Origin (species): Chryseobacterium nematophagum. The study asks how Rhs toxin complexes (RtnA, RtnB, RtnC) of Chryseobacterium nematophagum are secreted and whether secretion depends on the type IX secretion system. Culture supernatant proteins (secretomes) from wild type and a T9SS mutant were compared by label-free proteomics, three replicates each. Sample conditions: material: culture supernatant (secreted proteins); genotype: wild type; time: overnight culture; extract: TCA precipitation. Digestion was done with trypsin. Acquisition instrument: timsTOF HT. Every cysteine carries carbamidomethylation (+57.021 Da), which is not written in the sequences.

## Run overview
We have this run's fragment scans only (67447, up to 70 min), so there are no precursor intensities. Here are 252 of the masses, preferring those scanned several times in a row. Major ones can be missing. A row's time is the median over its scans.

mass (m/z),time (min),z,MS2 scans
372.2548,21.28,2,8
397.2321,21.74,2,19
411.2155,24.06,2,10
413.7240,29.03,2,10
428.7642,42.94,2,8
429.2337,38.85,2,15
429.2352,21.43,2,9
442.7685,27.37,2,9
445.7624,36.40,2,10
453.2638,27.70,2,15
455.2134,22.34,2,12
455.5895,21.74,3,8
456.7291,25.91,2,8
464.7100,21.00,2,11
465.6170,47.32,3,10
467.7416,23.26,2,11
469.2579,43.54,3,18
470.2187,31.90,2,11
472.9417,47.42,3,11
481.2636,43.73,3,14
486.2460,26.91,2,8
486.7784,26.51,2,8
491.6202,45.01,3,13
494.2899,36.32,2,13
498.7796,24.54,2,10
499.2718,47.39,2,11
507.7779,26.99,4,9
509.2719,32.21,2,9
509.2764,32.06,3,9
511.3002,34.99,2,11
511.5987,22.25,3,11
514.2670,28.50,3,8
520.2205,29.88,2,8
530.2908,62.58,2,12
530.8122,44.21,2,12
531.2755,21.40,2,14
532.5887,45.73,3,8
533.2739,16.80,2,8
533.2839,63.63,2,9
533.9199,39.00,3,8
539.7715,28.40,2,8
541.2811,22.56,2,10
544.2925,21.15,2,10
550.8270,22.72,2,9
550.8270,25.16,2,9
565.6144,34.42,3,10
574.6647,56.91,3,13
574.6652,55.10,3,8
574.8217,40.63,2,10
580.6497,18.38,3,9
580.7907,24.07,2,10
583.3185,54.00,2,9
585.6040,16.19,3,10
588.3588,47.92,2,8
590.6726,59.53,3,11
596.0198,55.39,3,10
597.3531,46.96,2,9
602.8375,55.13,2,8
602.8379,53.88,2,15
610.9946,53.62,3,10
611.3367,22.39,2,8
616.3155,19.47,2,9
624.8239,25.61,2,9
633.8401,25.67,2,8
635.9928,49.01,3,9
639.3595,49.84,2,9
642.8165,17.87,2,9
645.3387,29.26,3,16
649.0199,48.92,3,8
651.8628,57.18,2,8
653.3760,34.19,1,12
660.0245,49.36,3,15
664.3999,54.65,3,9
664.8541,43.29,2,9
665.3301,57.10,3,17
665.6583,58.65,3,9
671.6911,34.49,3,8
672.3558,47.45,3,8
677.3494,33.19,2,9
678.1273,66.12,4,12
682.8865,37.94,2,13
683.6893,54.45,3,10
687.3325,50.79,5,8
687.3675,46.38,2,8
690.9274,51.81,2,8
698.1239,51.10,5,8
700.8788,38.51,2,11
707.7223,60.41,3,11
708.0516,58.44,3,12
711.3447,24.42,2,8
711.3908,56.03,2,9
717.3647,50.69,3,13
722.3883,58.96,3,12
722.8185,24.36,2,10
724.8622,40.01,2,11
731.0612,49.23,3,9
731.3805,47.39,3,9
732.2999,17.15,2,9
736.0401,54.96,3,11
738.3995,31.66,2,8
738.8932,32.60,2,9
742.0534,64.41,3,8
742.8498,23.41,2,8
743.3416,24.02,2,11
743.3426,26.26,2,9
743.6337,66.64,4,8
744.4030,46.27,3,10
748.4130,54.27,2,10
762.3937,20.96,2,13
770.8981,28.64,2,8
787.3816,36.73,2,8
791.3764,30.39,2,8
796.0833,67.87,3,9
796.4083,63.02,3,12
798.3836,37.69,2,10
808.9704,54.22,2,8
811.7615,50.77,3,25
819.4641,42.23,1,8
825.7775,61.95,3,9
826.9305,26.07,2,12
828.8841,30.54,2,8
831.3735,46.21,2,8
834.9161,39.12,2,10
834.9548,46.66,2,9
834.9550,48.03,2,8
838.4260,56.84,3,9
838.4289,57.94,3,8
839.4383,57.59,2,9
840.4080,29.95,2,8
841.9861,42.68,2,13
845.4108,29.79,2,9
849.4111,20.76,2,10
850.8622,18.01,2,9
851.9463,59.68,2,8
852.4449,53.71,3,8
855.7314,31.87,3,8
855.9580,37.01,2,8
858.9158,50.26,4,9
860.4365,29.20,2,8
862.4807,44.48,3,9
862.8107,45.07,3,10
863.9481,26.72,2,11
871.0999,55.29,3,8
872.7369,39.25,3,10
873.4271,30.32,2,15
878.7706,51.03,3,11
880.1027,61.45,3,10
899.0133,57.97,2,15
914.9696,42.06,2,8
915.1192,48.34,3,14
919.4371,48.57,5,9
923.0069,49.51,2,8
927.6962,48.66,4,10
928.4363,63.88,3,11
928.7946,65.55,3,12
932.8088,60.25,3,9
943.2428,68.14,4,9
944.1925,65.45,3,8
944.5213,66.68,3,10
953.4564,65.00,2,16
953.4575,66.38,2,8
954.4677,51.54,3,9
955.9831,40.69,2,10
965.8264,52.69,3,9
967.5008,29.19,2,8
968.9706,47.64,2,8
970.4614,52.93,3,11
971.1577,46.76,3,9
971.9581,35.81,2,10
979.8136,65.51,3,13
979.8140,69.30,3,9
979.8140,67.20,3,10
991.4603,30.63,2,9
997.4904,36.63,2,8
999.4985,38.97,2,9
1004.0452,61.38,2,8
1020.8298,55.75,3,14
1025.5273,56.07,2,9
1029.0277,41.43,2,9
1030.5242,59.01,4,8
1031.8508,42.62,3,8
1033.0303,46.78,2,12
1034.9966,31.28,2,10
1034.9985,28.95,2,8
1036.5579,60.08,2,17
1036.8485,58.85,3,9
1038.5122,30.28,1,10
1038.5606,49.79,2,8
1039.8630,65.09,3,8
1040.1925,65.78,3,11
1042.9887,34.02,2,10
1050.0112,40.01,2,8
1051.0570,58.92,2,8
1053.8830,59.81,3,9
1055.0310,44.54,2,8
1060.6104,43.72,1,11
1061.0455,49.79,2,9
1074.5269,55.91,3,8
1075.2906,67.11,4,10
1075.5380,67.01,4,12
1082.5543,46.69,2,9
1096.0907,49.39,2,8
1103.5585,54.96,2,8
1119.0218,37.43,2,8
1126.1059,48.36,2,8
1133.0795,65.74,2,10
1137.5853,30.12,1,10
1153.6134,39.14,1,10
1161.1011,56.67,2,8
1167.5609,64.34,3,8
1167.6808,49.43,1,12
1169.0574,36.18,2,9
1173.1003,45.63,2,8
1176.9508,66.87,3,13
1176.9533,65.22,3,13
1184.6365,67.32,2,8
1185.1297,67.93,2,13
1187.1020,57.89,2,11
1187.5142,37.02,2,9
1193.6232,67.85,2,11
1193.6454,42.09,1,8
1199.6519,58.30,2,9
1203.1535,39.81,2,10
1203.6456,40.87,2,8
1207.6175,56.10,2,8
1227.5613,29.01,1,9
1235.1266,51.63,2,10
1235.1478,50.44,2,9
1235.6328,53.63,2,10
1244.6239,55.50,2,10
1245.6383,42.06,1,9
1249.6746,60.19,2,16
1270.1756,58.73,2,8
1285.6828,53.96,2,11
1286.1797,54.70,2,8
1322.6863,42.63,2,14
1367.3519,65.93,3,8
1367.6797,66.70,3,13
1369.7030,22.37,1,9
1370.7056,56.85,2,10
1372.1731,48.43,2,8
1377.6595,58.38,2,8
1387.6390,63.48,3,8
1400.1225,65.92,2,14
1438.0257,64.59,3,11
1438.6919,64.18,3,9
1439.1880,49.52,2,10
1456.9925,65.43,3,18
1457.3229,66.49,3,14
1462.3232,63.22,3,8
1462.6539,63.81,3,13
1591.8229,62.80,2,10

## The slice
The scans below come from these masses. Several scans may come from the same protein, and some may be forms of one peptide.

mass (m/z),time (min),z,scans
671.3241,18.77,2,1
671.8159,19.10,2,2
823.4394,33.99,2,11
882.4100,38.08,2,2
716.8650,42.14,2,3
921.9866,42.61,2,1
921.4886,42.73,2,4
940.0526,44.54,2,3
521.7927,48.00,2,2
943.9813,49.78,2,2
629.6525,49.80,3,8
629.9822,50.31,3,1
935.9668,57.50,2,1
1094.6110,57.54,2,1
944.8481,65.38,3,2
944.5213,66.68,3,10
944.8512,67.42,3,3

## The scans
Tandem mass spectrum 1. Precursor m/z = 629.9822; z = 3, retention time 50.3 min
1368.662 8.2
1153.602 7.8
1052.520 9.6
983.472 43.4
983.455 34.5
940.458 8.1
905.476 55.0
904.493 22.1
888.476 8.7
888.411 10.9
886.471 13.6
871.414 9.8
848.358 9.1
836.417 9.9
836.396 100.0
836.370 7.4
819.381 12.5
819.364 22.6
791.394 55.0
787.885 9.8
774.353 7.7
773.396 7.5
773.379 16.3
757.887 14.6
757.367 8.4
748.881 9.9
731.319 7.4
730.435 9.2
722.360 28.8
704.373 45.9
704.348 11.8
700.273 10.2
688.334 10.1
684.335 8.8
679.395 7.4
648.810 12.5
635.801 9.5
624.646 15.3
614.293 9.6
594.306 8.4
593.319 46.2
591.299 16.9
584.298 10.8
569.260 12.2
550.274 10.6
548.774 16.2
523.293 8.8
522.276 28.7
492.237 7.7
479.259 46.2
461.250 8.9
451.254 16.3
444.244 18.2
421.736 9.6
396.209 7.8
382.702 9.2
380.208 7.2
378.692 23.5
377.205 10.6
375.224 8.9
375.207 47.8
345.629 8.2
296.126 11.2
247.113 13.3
Assignments: 375.21: y3+ +PMK; 522.28: y4+ +F; 593.32: y5+ +A; 722.36: y6+ +E; 836.40: y7+ +N; 983.47: y8+ +F; 492.24: y8++; 548.77: y9++ +L; 479.26: b4+; 704.37: b6+ +PQ; 791.39: b7+ +S; 396.21: b7++; 904.49: b8+ +L; 704.35: y6-H2O+; 819.36: y7-NH3+; 461.25: b4-H2O+; 773.40: b7-H2O+; 886.47: b8-H2O+
Matches:
1) EHIVPQSLFNEAFPMK as its M+1 isotope	0.90

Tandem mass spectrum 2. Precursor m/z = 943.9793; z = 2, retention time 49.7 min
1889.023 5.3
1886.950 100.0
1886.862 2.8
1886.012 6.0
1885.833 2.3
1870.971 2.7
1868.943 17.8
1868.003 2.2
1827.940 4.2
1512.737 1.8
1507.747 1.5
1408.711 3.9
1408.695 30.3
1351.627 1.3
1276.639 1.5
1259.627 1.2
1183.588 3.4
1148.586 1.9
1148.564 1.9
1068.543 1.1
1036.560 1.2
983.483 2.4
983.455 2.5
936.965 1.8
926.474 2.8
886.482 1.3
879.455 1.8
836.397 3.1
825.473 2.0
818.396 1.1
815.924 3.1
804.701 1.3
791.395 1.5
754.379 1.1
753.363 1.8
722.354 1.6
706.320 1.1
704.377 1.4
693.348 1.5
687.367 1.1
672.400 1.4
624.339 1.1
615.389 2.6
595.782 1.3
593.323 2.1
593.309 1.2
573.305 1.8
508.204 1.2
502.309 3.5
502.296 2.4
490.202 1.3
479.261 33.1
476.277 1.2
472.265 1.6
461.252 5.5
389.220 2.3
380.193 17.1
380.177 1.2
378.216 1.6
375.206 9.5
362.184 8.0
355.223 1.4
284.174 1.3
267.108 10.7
Assignments: 375.21: y3+ +PMK; 593.31: y5+ +AF; 722.35: y6+ +E; 836.40: y7+ +N; 983.46: y8+ +F; 1183.59: y10+ +SL; 1408.70: y12+ +PQ; 1507.75: y13+ +V; 754.38: y13++; 879.46: y15++ +HI; 267.11: b2+ +EH; 380.19: b3+ +I; 479.26: b4+ +V; 704.38: b6+ +PQ; 791.40: b7+ +S; 1512.74: b13+; 818.40: y7-H2O+; 362.18: b3-H2O+; 461.25: b4-H2O+; 886.48: b8-H2O+; 1148.56: b10-NH3+; 1276.64: b11-H2O+; 1886.95: prec+; 573.31: internal-PQSLF
Matches:
1) EHIVPQSLFNEAFPMK	0.99

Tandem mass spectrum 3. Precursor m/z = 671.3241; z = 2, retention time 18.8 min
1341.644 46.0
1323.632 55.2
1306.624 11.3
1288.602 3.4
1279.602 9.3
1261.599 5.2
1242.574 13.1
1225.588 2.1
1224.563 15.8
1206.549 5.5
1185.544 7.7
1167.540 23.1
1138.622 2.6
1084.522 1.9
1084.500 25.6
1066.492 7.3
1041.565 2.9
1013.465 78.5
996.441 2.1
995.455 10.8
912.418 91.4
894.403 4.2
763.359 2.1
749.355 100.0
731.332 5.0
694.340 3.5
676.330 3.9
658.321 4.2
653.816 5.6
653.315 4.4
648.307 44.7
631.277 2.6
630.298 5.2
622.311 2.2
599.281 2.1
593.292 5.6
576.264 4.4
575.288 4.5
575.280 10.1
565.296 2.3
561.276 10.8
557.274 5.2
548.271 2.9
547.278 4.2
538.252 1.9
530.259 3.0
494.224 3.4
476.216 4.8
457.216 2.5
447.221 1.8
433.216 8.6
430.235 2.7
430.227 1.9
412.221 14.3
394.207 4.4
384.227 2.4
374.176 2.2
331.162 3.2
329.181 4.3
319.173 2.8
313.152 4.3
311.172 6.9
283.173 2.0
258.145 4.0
Assignments: 319.17: y3+ +GSR; 433.22: y4+ +N; 561.28: y5+ +Q; 648.31: y6+ +S; 749.36: y7+ +T; 912.42: y8+ +Y; 1013.47: y9+ +T; 1084.50: y10+ +A; 1185.54: y11+ +T; 1242.57: y12+ +G; 258.15: b3+ +VGT; 329.18: b4+ +A; 430.23: b5+ +T; 593.29: b6+ +Y; 694.34: b7+ +T; 1167.54: b12+; 630.30: y6-H2O+; 631.28: y6-NH3+; 894.40: y8-H2O+; 995.46: y9-H2O+; 996.44: y9-NH3+; 1066.49: y10-H2O+; 1224.56: y12-H2O+; 311.17: b4-H2O+; 412.22: b5-H2O+; 575.28: b6-H2O+; 676.33: b7-H2O+; 763.36: b8-H2O+; 565.30: a6+; 1341.64: prec+; 331.16: internal-GTAT
Matches:
1) VGTATYTSQNGSR	0.99

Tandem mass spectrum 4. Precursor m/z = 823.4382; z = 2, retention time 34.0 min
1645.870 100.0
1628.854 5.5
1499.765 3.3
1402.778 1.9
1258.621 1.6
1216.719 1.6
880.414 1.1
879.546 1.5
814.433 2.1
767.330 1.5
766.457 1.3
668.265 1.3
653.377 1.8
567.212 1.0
Assignments: no assignments
Matches: no reliable match

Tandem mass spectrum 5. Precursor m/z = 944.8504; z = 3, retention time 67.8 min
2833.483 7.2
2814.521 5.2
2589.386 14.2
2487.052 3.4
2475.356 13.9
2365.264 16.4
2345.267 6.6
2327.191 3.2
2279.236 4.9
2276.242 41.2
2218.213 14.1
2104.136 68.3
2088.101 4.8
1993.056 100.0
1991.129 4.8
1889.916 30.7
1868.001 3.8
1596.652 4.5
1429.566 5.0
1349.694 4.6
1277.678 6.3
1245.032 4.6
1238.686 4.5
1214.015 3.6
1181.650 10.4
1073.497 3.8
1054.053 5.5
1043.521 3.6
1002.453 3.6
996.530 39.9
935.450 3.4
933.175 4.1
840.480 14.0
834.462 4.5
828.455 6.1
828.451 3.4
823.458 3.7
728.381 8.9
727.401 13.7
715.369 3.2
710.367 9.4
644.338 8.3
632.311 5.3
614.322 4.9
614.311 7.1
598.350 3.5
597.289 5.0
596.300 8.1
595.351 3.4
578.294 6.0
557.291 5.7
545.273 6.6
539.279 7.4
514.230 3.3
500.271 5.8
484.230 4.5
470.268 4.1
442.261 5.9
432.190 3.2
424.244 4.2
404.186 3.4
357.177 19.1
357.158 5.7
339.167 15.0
Assignments: 1277.68: y11+; 996.53: y18++; 2218.21: y20+ +II; 1181.65: y22++ +SG; 2475.36: y23+ +L; 2589.39: y24+ +N; 357.18: b3+ +EIN; 470.27: b4+ +L; 557.29: b5+ +S; 614.31: b6+ +G; 727.40: b7+ +I; 840.48: b8+ +I; 2088.10: y19-NH3+; 2345.27: y22-NH3+; 339.17: b3-H2O+; 539.28: b5-H2O+; 596.30: b6-H2O+; 597.29: b6-NH3+; 710.37: b7-NH3+; 823.46: b8-NH3+; 442.26: a4+; 545.27: internal-PGNYI; 644.34: internal-PGNYIV
Matches:
1) EINLSGIIPGNYIVAIETTTQTIN(+0.98)KK as its M+1 isotope	0.35
2) EINLSGIIPGNYIVAIETTTQ(+0.98)TIN(+0.98)KK	0.20
3) EINLSGIIPGNYIVAIETTTQ(+0.98)TINKK as its M+1 isotope	0.10
4) EINLSGIIPGN(+0.98)YIVAIETTTQ(+0.98)TINKK	0.10
5) something unlisted	0.25

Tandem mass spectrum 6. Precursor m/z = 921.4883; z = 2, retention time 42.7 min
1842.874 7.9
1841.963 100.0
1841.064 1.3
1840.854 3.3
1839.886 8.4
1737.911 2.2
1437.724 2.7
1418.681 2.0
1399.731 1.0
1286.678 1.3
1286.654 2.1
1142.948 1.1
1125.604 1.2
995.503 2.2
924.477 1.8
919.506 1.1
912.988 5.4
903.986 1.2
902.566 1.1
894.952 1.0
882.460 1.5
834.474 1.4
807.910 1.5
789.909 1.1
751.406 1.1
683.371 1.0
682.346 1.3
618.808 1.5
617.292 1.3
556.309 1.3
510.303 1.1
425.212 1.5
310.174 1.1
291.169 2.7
Assignments: 291.17: y3+ +SGK; 682.35: y6+ +YDL; 924.48: y8+ +EI; 995.50: y9+ +A; 1286.65: y11+ +YK; 1399.73: y12+ +I; 807.91: y14++ +NT; 556.31: b5+; 425.21: b4-H2O+; 912.99: prec-NH3++; 1841.96: prec+
Matches:
1) NLNTIYKAEIYDLSGK	0.90

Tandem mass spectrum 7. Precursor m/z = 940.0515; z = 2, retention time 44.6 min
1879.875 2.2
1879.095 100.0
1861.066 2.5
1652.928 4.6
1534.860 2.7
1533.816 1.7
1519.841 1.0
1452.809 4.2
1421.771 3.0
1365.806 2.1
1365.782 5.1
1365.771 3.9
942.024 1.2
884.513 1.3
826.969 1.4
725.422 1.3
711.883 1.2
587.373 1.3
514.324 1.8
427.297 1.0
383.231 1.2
Assignments: 587.37: y5+; 1365.77: y12+; 1452.81: y13+ +S; 1652.93: y15+ +SI; 826.97: y15++; 427.30: b4+; 514.32: b5+ +S; 725.42: b7+ +PN; 1421.77: b13+; 1534.86: b14+ +L; 1879.10: prec+
Matches:
1) LLSISPNPIKNDELVVK	0.90

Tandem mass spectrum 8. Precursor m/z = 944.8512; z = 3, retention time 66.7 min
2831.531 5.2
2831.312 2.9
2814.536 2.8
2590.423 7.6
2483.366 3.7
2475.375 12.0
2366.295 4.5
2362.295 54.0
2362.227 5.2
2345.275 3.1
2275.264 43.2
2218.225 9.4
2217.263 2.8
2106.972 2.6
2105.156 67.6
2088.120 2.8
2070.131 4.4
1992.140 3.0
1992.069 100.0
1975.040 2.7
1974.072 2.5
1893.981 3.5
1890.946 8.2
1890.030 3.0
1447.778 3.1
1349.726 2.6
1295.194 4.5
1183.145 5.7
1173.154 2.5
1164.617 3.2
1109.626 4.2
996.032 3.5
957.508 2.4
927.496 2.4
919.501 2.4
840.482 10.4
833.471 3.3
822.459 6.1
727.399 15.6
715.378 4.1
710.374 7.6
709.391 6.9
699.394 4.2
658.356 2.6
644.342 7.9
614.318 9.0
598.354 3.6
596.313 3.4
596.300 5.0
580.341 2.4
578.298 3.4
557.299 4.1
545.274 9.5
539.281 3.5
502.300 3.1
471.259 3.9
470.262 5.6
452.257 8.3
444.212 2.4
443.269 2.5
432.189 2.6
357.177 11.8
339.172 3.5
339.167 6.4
Assignments: 833.47: y7+; 1164.62: y10+ +ETT; 919.50: y16++; 1992.07: y18+ +PG; 2105.16: y19+ +I; 2218.23: y20+ +I; 1109.63: y20++; 2275.26: y21+ +G; 2362.30: y22+ +S; 2475.38: y23+ +L; 1295.19: y24++ +N; 357.18: b3+ +EIN; 470.26: b4+ +L; 557.30: b5+ +S; 614.32: b6+ +G; 727.40: b7+ +I; 840.48: b8+ +I; 1974.07: y18-H2O+; 1975.04: y18-NH3+; 2088.12: y19-NH3+; 2345.28: y22-NH3+; 1173.15: y22-NH3++; 339.17: b3-H2O+; 452.26: b4-H2O+; 539.28: b5-H2O+; 596.30: b6-H2O+; 709.39: b7-H2O+; 710.37: b7-NH3+; 2831.53: prec+; 432.19: internal-PGNY; 545.27: internal-PGNYI; 644.34: internal-PGNYIV
Matches:
1) EINLSGIIPGNYIVAIETTTQ(+0.98)TINKK as its M+1 isotope	0.90

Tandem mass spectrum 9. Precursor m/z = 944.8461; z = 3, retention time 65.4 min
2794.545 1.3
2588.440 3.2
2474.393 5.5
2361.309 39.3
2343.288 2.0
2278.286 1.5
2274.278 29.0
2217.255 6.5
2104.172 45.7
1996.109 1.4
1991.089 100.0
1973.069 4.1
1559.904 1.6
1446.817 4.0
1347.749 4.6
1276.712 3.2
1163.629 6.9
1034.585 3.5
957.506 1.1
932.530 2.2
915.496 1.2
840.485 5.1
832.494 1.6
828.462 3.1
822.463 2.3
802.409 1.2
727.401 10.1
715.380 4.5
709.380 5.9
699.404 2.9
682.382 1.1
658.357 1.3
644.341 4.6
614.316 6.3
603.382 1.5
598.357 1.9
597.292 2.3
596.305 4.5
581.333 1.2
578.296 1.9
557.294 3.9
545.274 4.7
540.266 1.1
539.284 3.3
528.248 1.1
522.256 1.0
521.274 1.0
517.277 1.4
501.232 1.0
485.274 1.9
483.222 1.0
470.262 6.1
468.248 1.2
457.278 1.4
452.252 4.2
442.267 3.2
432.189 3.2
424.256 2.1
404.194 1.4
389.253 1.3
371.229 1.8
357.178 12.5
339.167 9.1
Assignments: 389.25: y3+ +NKK; 603.38: y5+ +TI; 832.49: y7+ +TQ; 1034.59: y9+ +TT; 1163.63: y10+ +E; 1276.71: y11+ +I; 1347.75: y12+ +A; 1446.82: y13+ +V; 1559.90: y14+ +I; 357.18: b3+ +EIN; 470.26: b4+ +L; 557.29: b5+ +S; 614.32: b6+ +G; 727.40: b7+ +I; 840.49: b8+ +I; 339.17: b3-H2O+; 452.25: b4-H2O+; 539.28: b5-H2O+; 540.27: b5-NH3+; 596.31: b6-H2O+; 597.29: b6-NH3+; 442.27: a4+; 699.40: a7+; 371.23: internal-LSGI; 457.28: internal-TINK
Matches:
1) EINLSGIIPGN(+0.98)YIVAIETTTQTINKK as its M+1 isotope	0.75
2) something unlisted	0.25

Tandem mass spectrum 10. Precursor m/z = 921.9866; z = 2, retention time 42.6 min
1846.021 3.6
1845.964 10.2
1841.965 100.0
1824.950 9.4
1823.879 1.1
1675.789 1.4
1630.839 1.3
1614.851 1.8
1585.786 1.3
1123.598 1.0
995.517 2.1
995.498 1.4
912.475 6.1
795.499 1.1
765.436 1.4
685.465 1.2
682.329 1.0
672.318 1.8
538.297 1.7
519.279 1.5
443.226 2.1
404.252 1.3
Assignments: 404.25: y4+; 519.28: y5+ +D; 682.33: y6+ +Y; 995.50: y9+ +AEI; 1123.60: y10+ +K; 1614.85: y14+; 443.23: b4+; 538.30: b5-H2O+; 912.48: prec-H2O++; 1841.97: prec+
Matches:
1) NLNTIYKAEIYDLSGK as its M+1 isotope	0.90

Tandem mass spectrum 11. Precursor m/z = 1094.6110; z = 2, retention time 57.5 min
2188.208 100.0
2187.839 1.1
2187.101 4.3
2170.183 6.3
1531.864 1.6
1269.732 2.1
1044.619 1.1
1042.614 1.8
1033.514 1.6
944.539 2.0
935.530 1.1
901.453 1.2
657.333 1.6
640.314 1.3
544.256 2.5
Assignments: 1042.61: y9+; 1269.73: y11+ +NL; 1531.86: y13+ +YV; 544.26: b5+; 657.33: b6+ +I; 1033.51: b9+ +YVN; 935.53: y16-NH3++; 640.31: b6-NH3+; 901.45: b8-H2O+; 2188.21: prec+
Matches:
1) MGINQIYVNLPVKDILETK	0.90

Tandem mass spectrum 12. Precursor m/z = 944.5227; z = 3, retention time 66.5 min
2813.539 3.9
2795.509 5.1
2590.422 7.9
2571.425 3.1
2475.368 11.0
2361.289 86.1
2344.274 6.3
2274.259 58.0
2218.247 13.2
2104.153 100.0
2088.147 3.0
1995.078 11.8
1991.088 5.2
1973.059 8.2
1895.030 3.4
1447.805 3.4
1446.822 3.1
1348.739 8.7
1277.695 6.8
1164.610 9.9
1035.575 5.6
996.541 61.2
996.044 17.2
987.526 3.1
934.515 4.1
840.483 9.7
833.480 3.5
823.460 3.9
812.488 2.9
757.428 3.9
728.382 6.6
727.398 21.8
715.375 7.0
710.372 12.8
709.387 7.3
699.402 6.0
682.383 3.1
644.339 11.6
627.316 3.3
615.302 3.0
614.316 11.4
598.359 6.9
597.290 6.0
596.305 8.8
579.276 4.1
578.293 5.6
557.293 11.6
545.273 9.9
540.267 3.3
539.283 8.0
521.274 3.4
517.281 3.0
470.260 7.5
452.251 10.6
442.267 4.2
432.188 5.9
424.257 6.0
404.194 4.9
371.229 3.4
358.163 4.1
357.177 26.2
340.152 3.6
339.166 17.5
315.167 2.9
Assignments: 833.48: y7+; 934.52: y8+ +T; 1035.58: y9+ +T; 1164.61: y10+ +E; 1277.70: y11+ +I; 1348.74: y12+ +A; 1447.81: y13+ +V; 1895.03: y17+; 996.54: y18++ +P; 2218.25: y20+ +II; 2475.37: y23+ +LSG; 357.18: b3+ +EIN; 470.26: b4+ +L; 557.29: b5+ +S; 614.32: b6+ +G; 727.40: b7+ +I; 840.48: b8+ +I; 987.53: y18-H2O++; 2088.15: y19-NH3+; 2344.27: y22-H2O+; 2571.43: y24-H2O+; 339.17: b3-H2O+; 340.15: b3-NH3+; 452.25: b4-H2O+; 539.28: b5-H2O+; 540.27: b5-NH3+; 596.31: b6-H2O+; 597.29: b6-NH3+; 709.39: b7-H2O+; 710.37: b7-NH3+; 823.46: b8-NH3+; 442.27: a4+; 699.40: a7+; 812.49: a8+; 315.17: internal-NLS; 371.23: internal-LSGI; 432.19: internal-PGNY; 545.27: internal-PGNYI; 644.34: internal-PGNYIV
Matches:
1) EINLSGIIPGNYIVAIETTTQ(+0.98)TINKK	0.50
2) EINLSGIIPGNYIVAIETTTQTIN(+0.98)KK	0.45
Positional isomers that this scan does not fully resolve.

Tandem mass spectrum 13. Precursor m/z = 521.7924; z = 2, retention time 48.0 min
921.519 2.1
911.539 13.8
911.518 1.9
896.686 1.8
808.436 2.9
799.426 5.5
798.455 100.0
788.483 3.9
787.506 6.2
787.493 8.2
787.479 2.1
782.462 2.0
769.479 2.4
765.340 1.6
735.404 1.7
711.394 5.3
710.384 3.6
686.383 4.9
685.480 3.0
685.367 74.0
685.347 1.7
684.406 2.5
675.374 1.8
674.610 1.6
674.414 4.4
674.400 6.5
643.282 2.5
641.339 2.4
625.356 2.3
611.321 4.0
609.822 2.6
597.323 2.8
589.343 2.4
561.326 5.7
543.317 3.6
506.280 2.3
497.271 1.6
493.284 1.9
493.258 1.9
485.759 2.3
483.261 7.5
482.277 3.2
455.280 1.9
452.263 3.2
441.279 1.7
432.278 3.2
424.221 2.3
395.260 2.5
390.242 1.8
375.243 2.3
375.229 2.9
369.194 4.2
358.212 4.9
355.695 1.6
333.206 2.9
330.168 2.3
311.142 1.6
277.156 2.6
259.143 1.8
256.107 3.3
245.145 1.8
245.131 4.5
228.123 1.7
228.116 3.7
Assignments: 375.23: y3+ +VTR; 685.37: y5+ +YF; 798.46: y6+ +L; 911.54: y7+ +I; 245.13: b2+ +MI; 358.21: b3+ +L; 259.14: y2-NH3+; 277.16: internal-LY; 424.22: internal-LYF
Matches:
1) MILYFVTR	0.98

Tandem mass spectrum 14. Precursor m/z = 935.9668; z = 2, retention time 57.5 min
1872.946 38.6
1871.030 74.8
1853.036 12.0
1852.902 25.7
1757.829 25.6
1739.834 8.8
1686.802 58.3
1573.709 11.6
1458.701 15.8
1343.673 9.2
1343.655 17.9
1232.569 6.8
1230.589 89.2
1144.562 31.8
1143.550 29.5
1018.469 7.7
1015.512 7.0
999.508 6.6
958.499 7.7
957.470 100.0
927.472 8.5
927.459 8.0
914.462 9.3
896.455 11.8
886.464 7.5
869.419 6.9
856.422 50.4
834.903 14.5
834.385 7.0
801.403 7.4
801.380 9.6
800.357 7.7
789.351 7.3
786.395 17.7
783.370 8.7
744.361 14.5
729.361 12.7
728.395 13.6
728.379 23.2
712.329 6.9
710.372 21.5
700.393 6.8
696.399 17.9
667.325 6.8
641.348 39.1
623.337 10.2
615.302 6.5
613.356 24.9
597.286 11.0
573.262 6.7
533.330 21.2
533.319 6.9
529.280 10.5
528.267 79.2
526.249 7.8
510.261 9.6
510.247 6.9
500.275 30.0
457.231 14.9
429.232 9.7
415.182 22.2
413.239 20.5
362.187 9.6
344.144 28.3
Assignments: 533.33: y5+; 696.40: y6+ +Y; 856.42: y7+ +C; 957.47: y8+ +T; 1143.55: y9+ +W; 1230.59: y10+ +S; 1343.67: y11+ +L; 1458.70: y12+ +D; 1573.71: y13+ +D; 1686.80: y14+ +L; 1757.83: y15+ +A; 413.24: b4+; 528.27: b5+ +D; 641.35: b6+ +L; 728.38: b7+ +S; 914.46: b8+ +W; 1015.51: b9+ +T; 834.90: y14-H2O++; 1739.83: y15-H2O+; 510.26: b5-H2O+; 623.34: b6-H2O+; 710.37: b7-H2O+; 896.46: b8-H2O+; 500.28: a5+; 613.36: a6+; 886.46: a8+; 927.46: prec-NH3++; 344.14: internal-LDD; 415.18: internal-ALDD; 457.23: internal-LDDL; 1144.56: y9+ 13C
Matches:
1) IALDDLSWTCYSSVLK	0.99

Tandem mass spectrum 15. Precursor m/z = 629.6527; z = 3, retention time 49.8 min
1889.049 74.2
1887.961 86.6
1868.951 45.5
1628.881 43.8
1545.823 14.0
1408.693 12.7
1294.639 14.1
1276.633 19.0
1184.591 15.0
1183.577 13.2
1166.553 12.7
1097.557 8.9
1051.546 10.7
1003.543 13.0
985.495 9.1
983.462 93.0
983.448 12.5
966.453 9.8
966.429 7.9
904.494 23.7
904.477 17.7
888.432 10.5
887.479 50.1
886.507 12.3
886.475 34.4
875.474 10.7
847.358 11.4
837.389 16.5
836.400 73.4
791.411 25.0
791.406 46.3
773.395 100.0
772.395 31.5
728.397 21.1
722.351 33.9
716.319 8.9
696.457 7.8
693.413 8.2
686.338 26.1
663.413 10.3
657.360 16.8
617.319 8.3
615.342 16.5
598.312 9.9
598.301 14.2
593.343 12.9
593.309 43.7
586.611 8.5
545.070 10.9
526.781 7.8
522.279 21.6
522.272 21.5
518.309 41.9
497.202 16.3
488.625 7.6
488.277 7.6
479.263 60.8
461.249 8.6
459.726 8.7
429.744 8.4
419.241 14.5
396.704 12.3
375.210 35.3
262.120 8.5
Same neutral mass as scan 2, at another charge and at about the same time. Recurring here: that scan's b7+, y3+, y5+, y6+, y7+, y8+, y10+ and y12+.
Assignments: 375.21: y3+ +PMK; 522.27: y4+ +F; 593.31: y5+ +A; 722.35: y6+ +E; 836.40: y7+ +N; 983.46: y8+ +F; 1183.58: y10+ +SL; 1408.69: y12+ +PQ; 479.26: b4+; 791.41: b7+ +PQS; 904.49: b8+ +L; 1051.55: b9+ +F; 1294.64: b11+ +NE; 966.43: y8-NH3+; 1166.55: y10-NH3+; 461.25: b4-H2O+; 773.40: b7-H2O+; 886.48: b8-H2O+; 1276.63: b11-H2O+; 262.12: internal-FN
Matches:
1) EHIVPQSLFNEAFPMK	0.99

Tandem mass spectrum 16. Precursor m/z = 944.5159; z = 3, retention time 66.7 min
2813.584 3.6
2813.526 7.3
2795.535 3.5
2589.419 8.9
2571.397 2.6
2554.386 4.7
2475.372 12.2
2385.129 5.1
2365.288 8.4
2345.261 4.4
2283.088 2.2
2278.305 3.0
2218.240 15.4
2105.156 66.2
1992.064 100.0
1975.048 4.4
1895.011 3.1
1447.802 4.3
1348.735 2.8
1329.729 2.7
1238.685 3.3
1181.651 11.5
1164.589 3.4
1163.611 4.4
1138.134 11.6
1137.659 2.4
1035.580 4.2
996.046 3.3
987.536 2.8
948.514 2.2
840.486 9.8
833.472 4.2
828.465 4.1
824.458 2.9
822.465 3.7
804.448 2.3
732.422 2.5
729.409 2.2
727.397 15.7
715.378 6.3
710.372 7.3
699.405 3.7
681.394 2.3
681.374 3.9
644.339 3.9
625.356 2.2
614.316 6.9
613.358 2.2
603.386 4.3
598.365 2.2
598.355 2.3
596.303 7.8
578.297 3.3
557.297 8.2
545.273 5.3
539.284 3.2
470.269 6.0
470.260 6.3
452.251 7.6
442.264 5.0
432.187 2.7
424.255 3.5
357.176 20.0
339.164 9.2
Assignments: 603.39: y5+; 732.42: y6+ +Q(+0.98); 833.47: y7+ +T; 1035.58: y9+ +TT; 1348.74: y12+ +AIE; 1447.80: y13+ +V; 1895.01: y17+; 1992.06: y18+ +P; 2105.16: y19+ +I; 2218.24: y20+ +I; 1138.13: y21++ +G; 1181.65: y22++ +S; 2475.37: y23+ +L; 2589.42: y24+ +N; 357.18: b3+ +EIN; 470.26: b4+ +L; 557.30: b5+ +S; 614.32: b6+ +G; 727.40: b7+ +I; 840.49: b8+ +I; 1975.05: y18-NH3+; 987.54: y18-H2O++; 2345.26: y22-NH3+; 2571.40: y24-H2O+; 339.16: b3-H2O+; 452.25: b4-H2O+; 539.28: b5-H2O+; 596.30: b6-H2O+; 710.37: b7-NH3+; 822.47: b8-H2O+; 442.26: a4+; 699.41: a7+; 432.19: internal-PGNY; 545.27: internal-PGNYI; 644.34: internal-PGNYIV
Matches:
1) EINLSGIIPGNYIVAIETTTQ(+0.98)TINKK	0.95

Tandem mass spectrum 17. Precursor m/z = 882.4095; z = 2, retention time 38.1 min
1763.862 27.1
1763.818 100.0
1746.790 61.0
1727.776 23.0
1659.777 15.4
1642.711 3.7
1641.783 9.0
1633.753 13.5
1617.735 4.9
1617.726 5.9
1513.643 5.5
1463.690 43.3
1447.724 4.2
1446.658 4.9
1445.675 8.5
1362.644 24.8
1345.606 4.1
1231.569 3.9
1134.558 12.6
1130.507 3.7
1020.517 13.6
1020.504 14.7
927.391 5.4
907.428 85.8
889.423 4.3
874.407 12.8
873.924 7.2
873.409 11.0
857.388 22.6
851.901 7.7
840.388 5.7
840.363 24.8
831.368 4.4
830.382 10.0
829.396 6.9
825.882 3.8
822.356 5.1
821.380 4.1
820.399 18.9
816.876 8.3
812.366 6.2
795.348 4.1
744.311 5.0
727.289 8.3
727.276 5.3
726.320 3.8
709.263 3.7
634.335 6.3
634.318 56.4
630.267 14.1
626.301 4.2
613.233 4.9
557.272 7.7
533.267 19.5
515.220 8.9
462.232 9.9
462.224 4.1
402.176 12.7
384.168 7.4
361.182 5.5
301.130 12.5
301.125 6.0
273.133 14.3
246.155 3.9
Assignments: 246.16: y2+ +AR; 361.18: y3+ +D; 462.23: y4+ +T; 533.27: y5+ +A; 634.32: y6+ +T; 820.40: y7+ +W; 907.43: y8+ +S; 1020.52: y9+ +I; 1134.56: y10+ +N; 1362.64: y12+ +NN; 1463.69: y13+ +T; 301.13: b2+ +NW; 402.18: b3+ +T; 630.27: b5+ +NN; 744.31: b6+ +N; 857.39: b7+ +I; 1130.51: b9+ +SW; 1231.57: b10+ +T; 889.42: y8-H2O+; 1345.61: y12-NH3+; 1445.68: y13-H2O+; 1446.66: y13-NH3+; 816.88: y14-NH3++; 384.17: b3-H2O+; 613.23: b5-NH3+; 727.28: b6-NH3+; 840.36: b7-NH3+; 927.39: b8-NH3+; 273.13: a2+; 829.40: a7+; 873.41: prec-H2O++; 1763.82: prec+
Matches:
1) NWTNNNISWTATDAR	0.99

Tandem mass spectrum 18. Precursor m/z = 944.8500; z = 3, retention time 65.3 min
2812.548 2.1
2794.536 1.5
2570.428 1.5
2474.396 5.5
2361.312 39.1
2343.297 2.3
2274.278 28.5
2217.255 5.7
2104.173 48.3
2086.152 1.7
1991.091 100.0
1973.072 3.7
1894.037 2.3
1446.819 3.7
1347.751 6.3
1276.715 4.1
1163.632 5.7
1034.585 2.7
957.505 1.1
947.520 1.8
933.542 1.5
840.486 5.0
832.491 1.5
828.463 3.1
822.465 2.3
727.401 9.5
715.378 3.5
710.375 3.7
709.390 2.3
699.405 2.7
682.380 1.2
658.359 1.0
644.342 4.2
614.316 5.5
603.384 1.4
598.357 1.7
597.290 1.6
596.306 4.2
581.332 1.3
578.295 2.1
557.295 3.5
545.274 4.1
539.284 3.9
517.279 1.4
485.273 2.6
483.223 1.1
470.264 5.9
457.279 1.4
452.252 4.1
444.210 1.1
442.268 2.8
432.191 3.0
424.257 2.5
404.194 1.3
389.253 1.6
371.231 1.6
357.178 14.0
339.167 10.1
Assignments: 389.25: y3+ +NKK; 603.38: y5+ +TI; 832.49: y7+ +TQ; 933.54: y8+ +T; 1034.59: y9+ +T; 1163.63: y10+ +E; 1276.72: y11+ +I; 1347.75: y12+ +A; 1446.82: y13+ +V; 357.18: b3+ +EIN; 470.26: b4+ +L; 557.30: b5+ +S; 614.32: b6+ +G; 727.40: b7+ +I; 840.49: b8+ +I; 339.17: b3-H2O+; 452.25: b4-H2O+; 539.28: b5-H2O+; 596.31: b6-H2O+; 597.29: b6-NH3+; 709.39: b7-H2O+; 710.38: b7-NH3+; 442.27: a4+; 699.41: a7+; 371.23: internal-LSGI; 457.28: internal-TINK
Matches:
1) EINLSGIIPGN(+0.98)YIVAIETTTQTINKK as its M+1 isotope	0.80
2) something unlisted	0.20

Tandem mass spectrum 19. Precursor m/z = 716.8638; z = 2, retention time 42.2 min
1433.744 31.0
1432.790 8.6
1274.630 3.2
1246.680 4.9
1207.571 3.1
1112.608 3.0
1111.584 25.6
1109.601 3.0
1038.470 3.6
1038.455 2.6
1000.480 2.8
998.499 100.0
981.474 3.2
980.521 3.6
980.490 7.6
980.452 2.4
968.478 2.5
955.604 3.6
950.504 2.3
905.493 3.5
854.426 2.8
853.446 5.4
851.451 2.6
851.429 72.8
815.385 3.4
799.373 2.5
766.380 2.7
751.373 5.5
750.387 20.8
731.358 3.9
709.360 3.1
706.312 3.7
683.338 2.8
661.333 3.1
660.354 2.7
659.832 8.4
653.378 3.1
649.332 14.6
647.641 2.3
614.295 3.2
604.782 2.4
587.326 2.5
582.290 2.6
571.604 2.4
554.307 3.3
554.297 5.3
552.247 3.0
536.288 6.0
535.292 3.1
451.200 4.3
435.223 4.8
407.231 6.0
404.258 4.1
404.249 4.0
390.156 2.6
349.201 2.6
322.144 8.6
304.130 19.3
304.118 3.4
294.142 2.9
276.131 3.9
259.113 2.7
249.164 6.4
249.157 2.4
Assignments: 404.25: y4+; 535.29: y5+ +M; 649.33: y6+ +N; 750.39: y7+ +T; 851.43: y8+ +T; 998.50: y9+ +F; 1111.58: y10+ +I; 1274.63: y11+ +Y; 322.14: b3+ +GTY; 435.22: b4+ +I; 582.29: b5+ +F; 683.34: b6+ +T; 980.49: y9-H2O+; 981.47: y9-NH3+; 304.13: b3-H2O+; 766.38: b7-H2O+; 294.14: a3+; 407.23: a4+; 554.30: a5+
Matches:
1) GTYIFTTNMGSIK	0.99

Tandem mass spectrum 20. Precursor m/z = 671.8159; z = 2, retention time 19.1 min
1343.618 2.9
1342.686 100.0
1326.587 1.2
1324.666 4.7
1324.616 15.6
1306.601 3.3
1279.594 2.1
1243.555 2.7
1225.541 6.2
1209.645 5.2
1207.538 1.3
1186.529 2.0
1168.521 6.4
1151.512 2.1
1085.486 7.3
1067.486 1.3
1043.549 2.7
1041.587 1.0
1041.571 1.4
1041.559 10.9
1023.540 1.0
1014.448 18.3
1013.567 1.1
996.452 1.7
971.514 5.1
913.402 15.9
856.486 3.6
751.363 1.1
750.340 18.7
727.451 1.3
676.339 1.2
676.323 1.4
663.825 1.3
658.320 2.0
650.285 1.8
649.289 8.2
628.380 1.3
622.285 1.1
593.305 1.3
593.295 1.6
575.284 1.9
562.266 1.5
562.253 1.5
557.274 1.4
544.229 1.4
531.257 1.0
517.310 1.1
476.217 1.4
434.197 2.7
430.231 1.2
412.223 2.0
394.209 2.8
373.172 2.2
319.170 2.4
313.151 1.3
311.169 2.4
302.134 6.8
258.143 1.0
Relative to scan 3, the neutral mass is about 0.98 Da heavier. The peaks in common include scan 3's b3+, b5+, b6+ and y3+. Shifted by that mass: that scan's b12+ to 1168.52, y4+ to 434.20, y5+ to 562.25, y6+ to 649.29, y7+ to 750.34.
Assignments: 319.17: y3+ +GSR; 434.20: y4+ +N(+0.98); 562.25: y5+ +Q; 649.29: y6+ +S; 750.34: y7+ +T; 913.40: y8+ +Y; 1014.45: y9+ +T; 1085.49: y10+ +A; 1186.53: y11+ +T; 1243.56: y12+ +G; 622.29: y12++; 258.14: b3+ +VGT; 430.23: b5+ +AT; 593.30: b6+ +Y; 1168.52: b12+; 996.45: y9-H2O+; 1067.49: y10-H2O+; 1225.54: y12-H2O+; 311.17: b4-H2O+; 412.22: b5-H2O+; 575.28: b6-H2O+; 676.32: b7-H2O+
Matches:
1) VGTATYTSQN(+0.98)GSR	0.95

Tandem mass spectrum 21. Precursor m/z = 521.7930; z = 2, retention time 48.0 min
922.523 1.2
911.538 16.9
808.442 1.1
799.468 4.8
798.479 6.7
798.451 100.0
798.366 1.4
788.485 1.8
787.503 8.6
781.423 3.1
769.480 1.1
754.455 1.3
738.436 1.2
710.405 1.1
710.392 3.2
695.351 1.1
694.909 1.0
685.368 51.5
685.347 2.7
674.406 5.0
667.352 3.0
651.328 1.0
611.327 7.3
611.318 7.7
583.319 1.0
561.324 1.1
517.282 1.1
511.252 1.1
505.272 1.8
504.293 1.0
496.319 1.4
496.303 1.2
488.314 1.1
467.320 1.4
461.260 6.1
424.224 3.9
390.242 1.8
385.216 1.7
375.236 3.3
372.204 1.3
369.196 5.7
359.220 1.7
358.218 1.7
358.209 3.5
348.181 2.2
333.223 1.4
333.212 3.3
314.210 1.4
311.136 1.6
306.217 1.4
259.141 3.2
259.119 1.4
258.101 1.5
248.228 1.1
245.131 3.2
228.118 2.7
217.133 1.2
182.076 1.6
The same precursor as scan 13 and at about the same time. The peaks in common include scan 13's b2+, b3+, y3+, y5+, y6+ and y7+.
Assignments: 375.24: y3+ +VTR; 685.37: y5+ +YF; 798.45: y6+ +L; 911.54: y7+ +I; 245.13: b2+ +MI; 358.22: b3+ +L; 259.14: y2-NH3+; 358.21: y3-NH3+; 504.29: y4-H2O+; 505.27: y4-NH3+; 667.35: y5-H2O+; 781.42: y6-NH3+; 390.24: internal-ILY; 424.22: internal-LYF; 511.25: internal-YFVT
Matches:
1) MILYFVTR	0.99

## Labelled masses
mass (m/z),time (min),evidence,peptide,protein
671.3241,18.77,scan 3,VGTATYTSQNGSR,T9SS C-terminal target domain-containing protein (A0A3M7LCD2)
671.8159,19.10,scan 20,VGTATYTSQN(+0.98)GSR,T9SS C-terminal target domain-containing protein (A0A3M7LCD2)
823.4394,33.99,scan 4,unassigned,-
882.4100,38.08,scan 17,NWTNNNISWTATDAR,T9SS C-terminal target domain-containing protein (A0A3M7LCD2)
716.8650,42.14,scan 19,GTYIFTTNMGSIK,T9SS C-terminal target domain-containing protein (A0A3M7LCD2)
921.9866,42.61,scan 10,NLNTIYKAEIYDLSGK as its M+1 isotope,T9SS C-terminal target domain-containing protein (A0A3M7LCD2)
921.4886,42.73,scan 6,NLNTIYKAEIYDLSGK,T9SS C-terminal target domain-containing protein (A0A3M7LCD2)
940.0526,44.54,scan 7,LLSISPNPIKNDELVVK,T9SS C-terminal target domain-containing protein (A0A3M7LCD2)
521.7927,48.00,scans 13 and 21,MILYFVTR,T9SS C-terminal target domain-containing protein (A0A3M7LCD2)
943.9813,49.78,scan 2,EHIVPQSLFNEAFPMK,T9SS C-terminal target domain-containing protein (A0A3M7LCD2)
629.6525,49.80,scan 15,EHIVPQSLFNEAFPMK,T9SS C-terminal target domain-containing protein (A0A3M7LCD2)
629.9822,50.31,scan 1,EHIVPQSLFNEAFPMK as its M+1 isotope,T9SS C-terminal target domain-containing protein (A0A3M7LCD2)
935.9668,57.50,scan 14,IALDDLSWTCYSSVLK,T9SS C-terminal target domain-containing protein (A0A3M7LCD2)
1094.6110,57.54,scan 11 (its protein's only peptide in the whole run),MGINQIYVNLPVKDILETK,Glyoxalase/bleomycin resistance/extradiol dioxygenase family protein (A0A3M7TJ50) (rests on one peptide)
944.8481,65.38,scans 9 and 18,EINLSGIIPGN(+0.98)YIVAIETTTQTINKK as its M+1 isotope (uncertain),"T9SS C-terminal target domain-containing protein (A0A3M7L7F5), if the peptide is right"
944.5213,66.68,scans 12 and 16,EINLSGIIPGNYIVAIETTTQ(+0.98)TINKK,T9SS C-terminal target domain-containing protein (A0A3M7L7F5)
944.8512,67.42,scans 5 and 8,EINLSGIIPGNYIVAIETTTQ(+0.98)TINKK as its M+1 isotope,T9SS C-terminal target domain-containing protein (A0A3M7L7F5)

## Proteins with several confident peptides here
- Scans 1, 2, 3, 6, 7, 10, 13, 14, 15, 17, 19, 20 and 21: 8 peptides of T9SS C-terminal target domain-containing protein (D1632_05325, A0A3M7LCD2). These scans cover residues 112-127, 152-164, 191-198, 394-408, 496-511, 520-536, 539-554 and 577-589 of its 593 residues.